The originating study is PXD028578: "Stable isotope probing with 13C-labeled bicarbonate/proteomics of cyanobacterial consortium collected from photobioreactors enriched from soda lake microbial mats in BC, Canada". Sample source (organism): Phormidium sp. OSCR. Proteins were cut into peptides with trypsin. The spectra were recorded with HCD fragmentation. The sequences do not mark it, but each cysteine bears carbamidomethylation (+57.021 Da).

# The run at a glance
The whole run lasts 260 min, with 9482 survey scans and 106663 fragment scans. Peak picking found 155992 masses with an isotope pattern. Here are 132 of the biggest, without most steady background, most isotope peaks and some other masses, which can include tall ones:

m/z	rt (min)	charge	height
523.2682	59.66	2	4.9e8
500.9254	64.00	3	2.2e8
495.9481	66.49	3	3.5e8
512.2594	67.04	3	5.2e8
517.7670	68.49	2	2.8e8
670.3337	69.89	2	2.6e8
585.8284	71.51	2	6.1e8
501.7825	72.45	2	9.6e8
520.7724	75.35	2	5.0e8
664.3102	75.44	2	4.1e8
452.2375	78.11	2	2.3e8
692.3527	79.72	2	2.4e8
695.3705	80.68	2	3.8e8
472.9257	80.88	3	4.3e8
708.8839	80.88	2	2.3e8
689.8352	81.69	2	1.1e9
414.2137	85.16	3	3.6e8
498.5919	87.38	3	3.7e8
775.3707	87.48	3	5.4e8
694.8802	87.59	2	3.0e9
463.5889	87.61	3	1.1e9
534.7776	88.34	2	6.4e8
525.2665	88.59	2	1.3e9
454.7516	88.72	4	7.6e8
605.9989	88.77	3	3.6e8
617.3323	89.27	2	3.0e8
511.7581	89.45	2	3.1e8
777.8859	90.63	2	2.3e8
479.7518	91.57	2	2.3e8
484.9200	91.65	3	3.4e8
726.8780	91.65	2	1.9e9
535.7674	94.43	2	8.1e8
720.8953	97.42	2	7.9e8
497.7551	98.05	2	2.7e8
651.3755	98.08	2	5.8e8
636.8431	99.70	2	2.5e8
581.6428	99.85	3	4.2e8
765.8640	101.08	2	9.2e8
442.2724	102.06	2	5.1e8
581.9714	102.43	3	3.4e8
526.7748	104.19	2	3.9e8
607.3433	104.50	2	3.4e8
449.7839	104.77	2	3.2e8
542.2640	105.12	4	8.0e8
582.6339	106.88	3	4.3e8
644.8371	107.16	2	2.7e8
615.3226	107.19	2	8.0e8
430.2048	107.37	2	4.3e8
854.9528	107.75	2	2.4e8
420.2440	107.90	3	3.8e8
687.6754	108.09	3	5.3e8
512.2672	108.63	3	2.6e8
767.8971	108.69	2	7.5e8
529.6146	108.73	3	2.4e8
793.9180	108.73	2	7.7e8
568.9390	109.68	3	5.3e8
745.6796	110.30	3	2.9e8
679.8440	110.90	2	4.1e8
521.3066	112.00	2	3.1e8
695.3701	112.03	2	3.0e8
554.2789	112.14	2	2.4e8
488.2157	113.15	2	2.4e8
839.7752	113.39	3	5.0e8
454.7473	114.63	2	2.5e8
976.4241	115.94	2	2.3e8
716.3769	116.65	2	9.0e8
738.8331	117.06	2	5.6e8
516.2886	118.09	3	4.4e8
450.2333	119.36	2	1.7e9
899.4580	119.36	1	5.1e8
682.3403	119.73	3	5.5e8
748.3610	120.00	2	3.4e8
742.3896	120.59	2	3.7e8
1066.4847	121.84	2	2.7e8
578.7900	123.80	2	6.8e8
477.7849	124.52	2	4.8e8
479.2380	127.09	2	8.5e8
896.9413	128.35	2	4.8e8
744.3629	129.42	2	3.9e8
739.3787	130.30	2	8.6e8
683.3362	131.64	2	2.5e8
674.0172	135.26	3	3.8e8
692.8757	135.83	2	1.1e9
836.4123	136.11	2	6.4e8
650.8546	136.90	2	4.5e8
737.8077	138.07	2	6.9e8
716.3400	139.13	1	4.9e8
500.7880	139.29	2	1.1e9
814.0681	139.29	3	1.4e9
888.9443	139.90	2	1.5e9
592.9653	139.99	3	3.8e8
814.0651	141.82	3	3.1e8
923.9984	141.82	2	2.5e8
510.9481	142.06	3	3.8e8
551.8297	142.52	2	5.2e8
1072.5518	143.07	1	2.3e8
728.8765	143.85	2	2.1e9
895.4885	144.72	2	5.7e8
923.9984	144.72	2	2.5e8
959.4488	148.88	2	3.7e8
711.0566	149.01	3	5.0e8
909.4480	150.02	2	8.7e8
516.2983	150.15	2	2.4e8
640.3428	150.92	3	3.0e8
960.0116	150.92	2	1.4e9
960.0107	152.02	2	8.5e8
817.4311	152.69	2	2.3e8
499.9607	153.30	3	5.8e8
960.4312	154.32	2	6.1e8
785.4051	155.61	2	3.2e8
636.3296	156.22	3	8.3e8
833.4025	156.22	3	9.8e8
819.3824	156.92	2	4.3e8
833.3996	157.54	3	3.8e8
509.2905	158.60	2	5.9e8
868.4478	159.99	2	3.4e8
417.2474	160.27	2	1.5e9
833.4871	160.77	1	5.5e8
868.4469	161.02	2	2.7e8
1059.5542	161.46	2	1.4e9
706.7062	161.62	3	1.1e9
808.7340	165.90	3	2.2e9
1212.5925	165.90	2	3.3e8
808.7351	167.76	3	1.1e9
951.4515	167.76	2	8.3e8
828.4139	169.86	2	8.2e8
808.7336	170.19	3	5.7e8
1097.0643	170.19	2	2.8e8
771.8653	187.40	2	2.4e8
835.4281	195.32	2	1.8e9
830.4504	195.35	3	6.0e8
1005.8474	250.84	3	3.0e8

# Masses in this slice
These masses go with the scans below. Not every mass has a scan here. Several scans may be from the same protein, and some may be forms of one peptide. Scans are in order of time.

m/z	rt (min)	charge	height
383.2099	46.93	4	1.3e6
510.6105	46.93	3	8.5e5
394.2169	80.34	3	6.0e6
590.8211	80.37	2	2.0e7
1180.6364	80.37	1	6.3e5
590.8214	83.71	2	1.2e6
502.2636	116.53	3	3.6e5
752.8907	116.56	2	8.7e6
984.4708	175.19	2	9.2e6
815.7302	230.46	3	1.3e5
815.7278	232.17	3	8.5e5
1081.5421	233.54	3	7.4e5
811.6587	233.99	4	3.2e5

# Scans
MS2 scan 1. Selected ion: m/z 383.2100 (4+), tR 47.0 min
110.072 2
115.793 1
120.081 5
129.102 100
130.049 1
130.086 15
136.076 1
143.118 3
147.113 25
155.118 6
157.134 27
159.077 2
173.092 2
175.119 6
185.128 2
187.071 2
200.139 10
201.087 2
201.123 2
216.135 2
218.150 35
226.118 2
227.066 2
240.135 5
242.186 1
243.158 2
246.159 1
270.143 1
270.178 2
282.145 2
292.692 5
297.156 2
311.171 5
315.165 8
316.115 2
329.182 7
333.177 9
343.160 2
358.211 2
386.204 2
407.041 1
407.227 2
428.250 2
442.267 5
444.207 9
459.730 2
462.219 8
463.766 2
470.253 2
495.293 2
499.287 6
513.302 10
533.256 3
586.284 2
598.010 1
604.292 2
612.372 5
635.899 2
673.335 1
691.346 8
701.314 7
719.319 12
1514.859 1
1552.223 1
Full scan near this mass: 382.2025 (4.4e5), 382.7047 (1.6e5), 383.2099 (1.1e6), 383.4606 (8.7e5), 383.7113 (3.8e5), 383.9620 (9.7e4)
Match: AIKEAVAKDAAEDAK 0.99
What each peak is: 129.10 y1-H2O+, 218.15 y2+, 157.13 a2+, 147.11 y1+, 130.09 y1-NH3+, 719.32 y7+, 200.14 y2-H2O+, 513.30 b5+, 333.18 y3+, 444.21 y4-H2O+, 462.22 y4+, 315.17 y3-H2O+, 701.31 y7-H2O+, 329.18 internal KEA, 499.29 b10++, 612.37 b6+, 442.27 b4+, 311.17 internal KEA-H2O, 533.26 y5+, 187.07 internal DA, 201.09 internal EA, 159.08 internal DA-CO, 604.29 y6+, 463.77 b9++, 201.12 y2-NH3+, 185.13 b2+, 428.25 internal KEAV, 386.20 internal AKDA, 495.29 b5-H2O+, 173.09 internal EA-CO, 586.28 y6-H2O+, 459.73 y9++, 316.12 internal AED, 242.19 internal IK

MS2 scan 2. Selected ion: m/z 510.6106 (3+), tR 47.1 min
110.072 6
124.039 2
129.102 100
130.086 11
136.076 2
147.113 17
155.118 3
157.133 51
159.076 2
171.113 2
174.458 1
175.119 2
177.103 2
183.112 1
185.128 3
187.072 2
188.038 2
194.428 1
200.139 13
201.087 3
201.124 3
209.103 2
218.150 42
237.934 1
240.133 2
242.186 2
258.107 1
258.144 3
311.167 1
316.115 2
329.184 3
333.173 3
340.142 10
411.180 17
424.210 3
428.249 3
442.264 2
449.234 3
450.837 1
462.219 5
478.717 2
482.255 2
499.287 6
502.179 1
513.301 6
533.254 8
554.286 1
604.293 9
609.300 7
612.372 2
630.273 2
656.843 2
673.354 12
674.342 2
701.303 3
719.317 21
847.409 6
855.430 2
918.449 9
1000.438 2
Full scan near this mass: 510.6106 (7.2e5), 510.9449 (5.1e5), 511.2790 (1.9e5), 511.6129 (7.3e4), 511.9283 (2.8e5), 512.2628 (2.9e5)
Same neutral mass as scan 1, in a different charge state and at about the same time. The peaks in common include that scan's b10++, y1+, y2+, y3+, y4+, y5+, y6+ and y7+.
Match: AIKEAVAKDAAEDAK 0.99
What each peak is: 129.10 y1-H2O+, 157.13 a2+, 218.15 y2+, 719.32 y7+, 147.11 y1+, 200.14 y2-H2O+, 673.35 y13++, 130.09 y1-NH3+, 604.29 y6+, 918.45 y9+, 533.25 y5+, 609.30 y12++, 499.29 b10++, 847.41 y8+, 513.30 b5+, 462.22 y4+, 201.09 internal EA, 701.30 y7-H2O+, 185.13 b2+, 201.12 y2-NH3+, 333.17 y3+, 258.14 internal KE, 428.25 internal KEAV, 424.21 y8++, 449.23 y13+++, 612.37 b6+, 240.13 internal KE-H2O, 242.19 internal IK, 442.26 b4+, 316.12 internal AED, 159.08 internal DA-CO, 656.84 b13++, 171.11 internal AV, 187.07 internal DA, 258.11 internal DAA

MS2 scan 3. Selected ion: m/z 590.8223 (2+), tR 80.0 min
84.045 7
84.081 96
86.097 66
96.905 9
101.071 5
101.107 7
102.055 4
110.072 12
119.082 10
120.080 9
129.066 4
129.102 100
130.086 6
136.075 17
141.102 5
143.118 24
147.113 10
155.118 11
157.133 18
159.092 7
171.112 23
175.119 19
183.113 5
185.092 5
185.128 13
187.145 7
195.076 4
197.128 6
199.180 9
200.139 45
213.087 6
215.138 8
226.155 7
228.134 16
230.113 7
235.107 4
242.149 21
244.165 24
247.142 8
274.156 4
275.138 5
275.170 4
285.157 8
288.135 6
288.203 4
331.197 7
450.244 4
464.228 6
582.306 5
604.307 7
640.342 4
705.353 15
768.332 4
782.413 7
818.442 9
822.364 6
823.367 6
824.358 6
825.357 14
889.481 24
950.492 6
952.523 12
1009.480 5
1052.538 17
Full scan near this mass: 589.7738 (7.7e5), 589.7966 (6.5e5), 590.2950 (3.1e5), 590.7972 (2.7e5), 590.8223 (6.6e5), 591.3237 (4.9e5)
Match: KYAITWSSPK 0.99
What each peak is: 129.10 y1-H2O+, 84.08 immonium K-NH3, 86.10 immonium L/I, 244.17 y2+, 889.48 y8+, 1052.54 y9+, 136.08 immonium Y, 705.35 y6+, 147.11 y1+, 818.44 y7+, 226.16 y2-H2O+, 101.11 a1+, 604.31 y5+, 159.09 immonium W, 331.20 y3+, 130.09 y1-NH3+, 275.14 b2-NH3+, 582.31 precursor-NH3++, 274.16 b2-H2O+

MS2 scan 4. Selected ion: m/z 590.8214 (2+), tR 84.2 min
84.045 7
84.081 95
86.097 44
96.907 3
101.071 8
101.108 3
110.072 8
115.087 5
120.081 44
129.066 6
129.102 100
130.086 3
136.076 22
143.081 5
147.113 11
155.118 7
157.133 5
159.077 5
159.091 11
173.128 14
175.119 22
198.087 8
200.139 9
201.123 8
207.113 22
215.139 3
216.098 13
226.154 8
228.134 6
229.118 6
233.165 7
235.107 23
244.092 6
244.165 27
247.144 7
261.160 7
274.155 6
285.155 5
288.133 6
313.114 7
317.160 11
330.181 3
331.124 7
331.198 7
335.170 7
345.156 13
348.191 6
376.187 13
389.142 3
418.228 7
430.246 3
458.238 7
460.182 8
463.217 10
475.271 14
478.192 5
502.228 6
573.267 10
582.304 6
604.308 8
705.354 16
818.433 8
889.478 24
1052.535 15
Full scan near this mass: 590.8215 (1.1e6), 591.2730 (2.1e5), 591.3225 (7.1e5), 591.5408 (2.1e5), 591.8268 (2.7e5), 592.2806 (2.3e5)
Same precursor as scan 3, but 4 min later. The peaks in common include scan 3's y1+, y2+, y3+, y5+, y6+, y7+, y8+ and y9+.
Match: KYAITWSSPK 0.99
What each peak is: 129.10 y1-H2O+, 84.08 immonium K-NH3, 86.10 immonium L/I, 244.17 y2+, 889.48 y8+, 136.08 immonium Y, 705.35 y6+, 1052.54 y9+, 147.11 y1+, 159.09 immonium W, 818.43 y7+, 226.15 y2-H2O+, 604.31 y5+, 418.23 y4+, 331.20 y3+, 274.16 b2-H2O+, 348.19 internal YAI, 582.30 precursor-NH3++, 101.11 a1+, 130.09 y1-NH3+

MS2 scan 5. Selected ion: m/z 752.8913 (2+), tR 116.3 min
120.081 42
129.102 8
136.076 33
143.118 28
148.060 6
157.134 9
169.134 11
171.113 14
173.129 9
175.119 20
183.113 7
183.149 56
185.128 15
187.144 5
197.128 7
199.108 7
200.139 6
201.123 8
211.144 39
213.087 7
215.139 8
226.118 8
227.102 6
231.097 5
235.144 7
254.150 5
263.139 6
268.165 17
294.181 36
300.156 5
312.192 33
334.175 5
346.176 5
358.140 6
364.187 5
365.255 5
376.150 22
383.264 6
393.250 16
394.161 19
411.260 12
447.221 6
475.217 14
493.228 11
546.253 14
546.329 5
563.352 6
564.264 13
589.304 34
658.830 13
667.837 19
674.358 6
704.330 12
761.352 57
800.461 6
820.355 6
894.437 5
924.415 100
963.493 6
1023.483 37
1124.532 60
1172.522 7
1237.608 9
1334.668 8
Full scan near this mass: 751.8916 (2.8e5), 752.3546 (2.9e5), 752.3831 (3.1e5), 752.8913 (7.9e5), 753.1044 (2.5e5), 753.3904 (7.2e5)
Match: GIPLTVYGDGQQTR 0.99
What each peak is: 924.42 y8+, 1124.53 y10+, 761.35 y7+, 183.15 internal IP-CO, 211.14 internal IP, 1023.48 y9+, 294.18 internal PLT-H2O, 589.30 y5+, 136.08 immonium Y, 312.19 internal PLT, 143.12 a2+, 175.12 y1+, 667.84 y12++, 268.17 b3+, 171.11 b2+, 658.83 y12-H2O++, 411.26 internal PLTV, 704.33 y6+, 173.13 internal TV-CO, 1237.61 y11+, 215.14 internal LT, 201.12 internal TV, 1334.67 y12+, 235.14 internal VY-CO, 197.13 internal LT-H2O, 183.11 internal TV-H2O, 563.35 b6-H2O+, 263.14 internal VY, 364.19 internal TVY, 346.18 internal TVY-H2O, 187.14 internal LT-CO

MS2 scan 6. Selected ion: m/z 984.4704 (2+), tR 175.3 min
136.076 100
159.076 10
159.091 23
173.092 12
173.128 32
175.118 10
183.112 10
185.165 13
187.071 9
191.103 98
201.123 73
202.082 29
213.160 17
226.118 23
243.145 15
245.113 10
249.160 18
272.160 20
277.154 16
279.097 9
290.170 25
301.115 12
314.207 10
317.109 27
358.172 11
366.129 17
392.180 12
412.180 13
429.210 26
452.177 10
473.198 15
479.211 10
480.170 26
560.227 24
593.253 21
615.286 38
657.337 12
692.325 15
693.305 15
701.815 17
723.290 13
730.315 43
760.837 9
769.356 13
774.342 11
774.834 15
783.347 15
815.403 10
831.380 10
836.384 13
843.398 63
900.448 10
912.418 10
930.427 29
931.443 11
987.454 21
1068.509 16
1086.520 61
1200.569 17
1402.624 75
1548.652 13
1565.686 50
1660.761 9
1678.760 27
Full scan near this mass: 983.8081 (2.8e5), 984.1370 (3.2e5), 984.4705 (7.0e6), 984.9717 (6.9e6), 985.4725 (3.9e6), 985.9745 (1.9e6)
Match: DANKWDLSGVNSDYIVTA 0.99
What each peak is: 136.08 immonium Y, 191.10 y2+, 1402.62 b13+, 201.12 internal LS, 843.40 b7+, 1086.52 b10+, 1565.69 b14+, 730.32 b6+, 615.29 b5+, 173.13 internal LS-CO, 930.43 b8+, 202.08 internal NS, 317.11 internal NSD, 1678.76 b15+, 429.21 b4+, 480.17 internal NSDY, 290.17 y3+, 159.09 immonium W, 987.45 b9+, 272.16 y3-H2O+, 249.16 internal YI-CO, 701.82 b13++, 1200.57 b11+, 366.13 internal SDY, 213.16 internal IV, 277.15 internal YI, 1068.51 b10-H2O+, 783.35 b14++, 774.83 b14-NH3++, 243.15 internal NK, 693.31 b13-NH3++, 185.17 internal IV-CO, 1548.65 b14-NH3+, 412.18 b4-NH3+, 173.09 y2-H2O+, 301.12 b3+, 392.18 internal DYI, 774.34 b14-H2O++, 358.17 internal SGVN, 159.08 a2+, 479.21 internal SDYI, 815.40 a7+, 831.38 b15-NH3++, 314.21 internal IVT, 912.42 b8-H2O+, 183.11 internal LS-H2O, 1660.76 b15-H2O+, 279.10 internal DY, 187.07 b2+

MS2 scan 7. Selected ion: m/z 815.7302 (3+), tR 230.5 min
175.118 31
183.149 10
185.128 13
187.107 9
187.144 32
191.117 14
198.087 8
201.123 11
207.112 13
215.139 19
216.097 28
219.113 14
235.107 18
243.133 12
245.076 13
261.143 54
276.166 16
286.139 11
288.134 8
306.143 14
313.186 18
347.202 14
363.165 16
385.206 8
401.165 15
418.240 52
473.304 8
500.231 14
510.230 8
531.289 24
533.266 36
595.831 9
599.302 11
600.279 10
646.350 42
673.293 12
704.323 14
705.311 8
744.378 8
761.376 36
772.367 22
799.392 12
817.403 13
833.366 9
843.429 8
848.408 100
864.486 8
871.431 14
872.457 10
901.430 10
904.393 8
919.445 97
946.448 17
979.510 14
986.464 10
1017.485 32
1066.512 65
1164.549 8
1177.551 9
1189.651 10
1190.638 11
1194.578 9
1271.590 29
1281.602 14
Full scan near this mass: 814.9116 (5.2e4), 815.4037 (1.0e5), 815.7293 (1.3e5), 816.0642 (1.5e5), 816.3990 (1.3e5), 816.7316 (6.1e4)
Match: LAQFDELEAFSQFASDLDAATR 0.90
What each peak is: 848.41 y8+, 919.45 y9+, 1066.51 y10+, 418.24 y4+, 646.35 y6+, 761.38 y7+, 533.27 y5+, 1017.49 b9+, 175.12 y1+, 216.10 internal SQ, 215.14 internal EL-CO, 313.19 b3+, 235.11 internal FS, 946.45 b8+, 276.17 y2+, 363.17 internal FSQ, 191.12 internal AF-CO, 704.32 b6+, 306.14 internal AFS, 1281.60 y12+, 219.11 internal AF, 347.20 y3+, 245.08 internal DE, 817.40 b7+, 185.13 b2+, 207.11 internal FS-CO, 243.13 internal EL, 799.39 b7-H2O+, 901.43 y9-H2O+, 1177.55 y11-NH3+, 1194.58 y11+, 198.09 internal SQ-H2O, 288.13 internal AFS-H2O, 510.23 internal FSQF, 1164.55 b10+

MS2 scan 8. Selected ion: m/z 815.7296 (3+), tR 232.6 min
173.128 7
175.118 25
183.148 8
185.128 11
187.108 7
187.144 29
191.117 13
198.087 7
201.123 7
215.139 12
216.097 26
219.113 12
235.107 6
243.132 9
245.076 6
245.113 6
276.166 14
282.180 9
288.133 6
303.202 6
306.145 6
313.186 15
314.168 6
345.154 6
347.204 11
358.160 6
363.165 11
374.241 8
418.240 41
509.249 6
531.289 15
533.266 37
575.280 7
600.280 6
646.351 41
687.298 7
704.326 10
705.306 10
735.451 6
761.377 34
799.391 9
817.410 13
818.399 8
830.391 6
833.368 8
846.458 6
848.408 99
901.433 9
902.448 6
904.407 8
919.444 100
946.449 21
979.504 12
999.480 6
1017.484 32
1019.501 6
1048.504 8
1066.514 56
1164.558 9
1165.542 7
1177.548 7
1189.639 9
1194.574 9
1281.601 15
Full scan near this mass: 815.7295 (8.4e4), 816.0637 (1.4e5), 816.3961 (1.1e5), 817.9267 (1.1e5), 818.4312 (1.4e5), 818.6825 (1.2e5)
The same precursor as scan 7, but 2 min later. Recurring here: scan 7's y5+, y6+, y7+, y8+, y9+, y10+, y11+ and y12+.
Match: LAQFDELEAFSQFASDLDAATR 0.90
What each peak is: 919.44 y9+, 848.41 y8+, 1066.51 y10+, 418.24 y4+, 646.35 y6+, 533.27 y5+, 761.38 y7+, 1017.48 b9+, 216.10 internal SQ, 175.12 y1+, 946.45 b8+, 1281.60 y12+, 313.19 b3+, 276.17 y2+, 817.41 b7+, 191.12 internal AF-CO, 215.14 internal EL-CO, 219.11 internal AF, 347.20 y3+, 185.13 b2+, 363.17 internal FSQ, 704.33 b6+, 1194.57 y11+, 243.13 internal EL, 799.39 b7-H2O+, 901.43 y9-H2O+, 1164.56 b10+, 1048.50 y10-H2O+, 198.09 internal SQ-H2O, 575.28 b5+, 1177.55 y11-NH3+, 687.30 b6-NH3+, 314.17 internal LEA, 830.39 y8-H2O+, 235.11 internal FS, 245.08 internal DE, 358.16 internal DEL, 288.13 internal AFS-H2O, 306.15 internal AFS, 999.48 b9-H2O+, 345.15 internal FSQ-H2O

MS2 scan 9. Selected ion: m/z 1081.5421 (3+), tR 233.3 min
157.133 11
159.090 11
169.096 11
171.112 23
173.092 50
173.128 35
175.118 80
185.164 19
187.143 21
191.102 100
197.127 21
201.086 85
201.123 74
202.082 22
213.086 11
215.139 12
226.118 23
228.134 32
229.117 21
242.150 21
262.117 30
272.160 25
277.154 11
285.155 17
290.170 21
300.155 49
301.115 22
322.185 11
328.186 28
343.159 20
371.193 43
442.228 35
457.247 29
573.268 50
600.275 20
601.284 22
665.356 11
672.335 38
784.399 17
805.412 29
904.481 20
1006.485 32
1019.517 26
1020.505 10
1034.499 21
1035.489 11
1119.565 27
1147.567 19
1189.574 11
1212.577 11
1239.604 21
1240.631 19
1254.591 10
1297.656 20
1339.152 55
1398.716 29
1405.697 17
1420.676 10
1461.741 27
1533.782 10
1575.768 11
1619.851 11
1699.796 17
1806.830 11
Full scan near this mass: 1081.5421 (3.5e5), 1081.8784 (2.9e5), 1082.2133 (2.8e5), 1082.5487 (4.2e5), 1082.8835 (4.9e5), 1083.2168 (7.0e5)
Compared with scan 6, the neutral mass is about 1274.68 Da heavier. Recurring here: that scan's y2+ and y3+. Moved by the same mass, divided by the ion's charge: that scan's b2+ to 1461.74 (b14+ here), b3+ to 1575.77 (b15+ here), b13++ to 1339.15 (b25++ here), b14++ to 1420.68 (b26++ here).
Match: AEVAAMVYQALKDANKWDLSGVNSDYIVTA 0.90
What each peak is: 191.10 y2+, 201.09 b2+, 1339.15 b25++, 573.27 b6+, 173.09 a2+, 300.16 b3+, 371.19 b4+, 672.34 b7+, 442.23 b5+, 1461.74 b14+, 272.16 a3+, 301.12 internal DAN, 290.17 y3+, 1034.50 b10+, 242.15 internal VAA, 1147.57 b11+, 159.09 immonium W, 1575.77 b15+, 1020.51 y10-H2O+, 1420.68 b26++

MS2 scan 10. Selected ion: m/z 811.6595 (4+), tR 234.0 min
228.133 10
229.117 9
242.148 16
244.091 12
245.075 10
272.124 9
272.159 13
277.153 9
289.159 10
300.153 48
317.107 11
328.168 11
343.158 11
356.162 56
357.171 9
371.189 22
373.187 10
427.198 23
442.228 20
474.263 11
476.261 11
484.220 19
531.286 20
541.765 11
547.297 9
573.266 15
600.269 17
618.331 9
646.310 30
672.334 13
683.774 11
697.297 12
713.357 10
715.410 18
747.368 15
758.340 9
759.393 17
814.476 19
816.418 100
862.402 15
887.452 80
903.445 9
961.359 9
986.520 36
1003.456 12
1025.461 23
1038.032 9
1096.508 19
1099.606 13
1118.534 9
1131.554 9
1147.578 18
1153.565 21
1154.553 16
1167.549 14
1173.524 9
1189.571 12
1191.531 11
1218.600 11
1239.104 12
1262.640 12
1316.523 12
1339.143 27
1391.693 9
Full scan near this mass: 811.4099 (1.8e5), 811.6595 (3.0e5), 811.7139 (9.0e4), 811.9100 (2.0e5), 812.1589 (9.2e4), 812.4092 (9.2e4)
Match: AEVAAMVYQALKDANKWDLSGVNSDYIVTA at M+1 0.90
What each peak is: 300.15 b3+, 1339.14 b25++, 371.19 b4+, 442.23 b5+, 1147.58 b11+, 573.27 b6+, 672.33 b7+, 272.16 a3+, 1131.55 b21++

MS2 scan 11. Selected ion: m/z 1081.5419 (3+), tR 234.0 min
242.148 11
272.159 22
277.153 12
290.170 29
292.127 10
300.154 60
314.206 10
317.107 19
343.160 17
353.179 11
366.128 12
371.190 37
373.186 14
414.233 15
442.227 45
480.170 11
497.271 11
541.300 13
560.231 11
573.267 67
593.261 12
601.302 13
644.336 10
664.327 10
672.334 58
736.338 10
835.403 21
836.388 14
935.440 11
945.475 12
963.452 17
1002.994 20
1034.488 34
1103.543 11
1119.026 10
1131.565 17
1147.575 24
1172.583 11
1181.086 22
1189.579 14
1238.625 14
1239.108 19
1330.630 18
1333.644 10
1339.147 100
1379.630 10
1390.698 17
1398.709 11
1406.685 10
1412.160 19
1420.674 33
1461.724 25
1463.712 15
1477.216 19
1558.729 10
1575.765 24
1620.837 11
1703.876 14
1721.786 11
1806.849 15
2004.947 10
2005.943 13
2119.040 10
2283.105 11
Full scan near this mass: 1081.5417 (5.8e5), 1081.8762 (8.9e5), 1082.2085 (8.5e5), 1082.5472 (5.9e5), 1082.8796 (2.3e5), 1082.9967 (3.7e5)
The same precursor as scan 9. The peaks in common include that scan's b7+, b10+, b11+, b14+, b15+, b25++, b26++ and y3+.
Match: AEVAAMVYQALKDANKWDLSGVNSDYIVTA 0.99
What each peak is: 1339.15 b25++, 573.27 b6+, 300.15 b3+, 672.33 b7+, 442.23 b5+, 371.19 b4+, 1034.49 b10+, 1420.67 b26++, 290.17 y3+, 1461.72 b14+, 1147.58 b11+, 1575.77 b15+, 272.16 a3+, 1181.09 b22++, 835.40 b8+, 1002.99 b18++, 1412.16 b26-NH3++, 317.11 internal NSD, 1477.22 b27++, 1330.63 b25-NH3++, 1390.70 b13+, 1131.57 b21++, 963.45 b9+, 1463.71 y27-NH3++, 414.23 a5+, 1238.63 y12+, 1703.88 b16+, 373.19 internal VAAM, 2005.94 b18+ isotope, 277.15 internal YI, 945.48 b17++, 366.13 internal SDY, 242.15 internal VAA, 480.17 internal NSDY, 1172.58 b22-NH3++, 353.18 b4-H2O+, 1558.73 b15-NH3+, 644.34 a7+, 292.13 internal YQ, 314.21 internal IVT, 2004.95 b18+

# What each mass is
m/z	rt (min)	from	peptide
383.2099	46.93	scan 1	AIKEAVAKDAAEDAK
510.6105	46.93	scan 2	AIKEAVAKDAAEDAK
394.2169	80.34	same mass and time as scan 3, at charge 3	KYAITWSSPK
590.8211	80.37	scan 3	KYAITWSSPK
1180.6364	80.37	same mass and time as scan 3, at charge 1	KYAITWSSPK
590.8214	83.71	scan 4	KYAITWSSPK
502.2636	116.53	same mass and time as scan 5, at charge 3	GIPLTVYGDGQQTR
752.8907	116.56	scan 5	GIPLTVYGDGQQTR
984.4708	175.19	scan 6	DANKWDLSGVNSDYIVTA
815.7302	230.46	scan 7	LAQFDELEAFSQFASDLDAATR
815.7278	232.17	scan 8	LAQFDELEAFSQFASDLDAATR
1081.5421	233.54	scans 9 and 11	AEVAAMVYQALKDANKWDLSGVNSDYIVTA
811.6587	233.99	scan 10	AEVAAMVYQALKDANKWDLSGVNSDYIVTA at M+1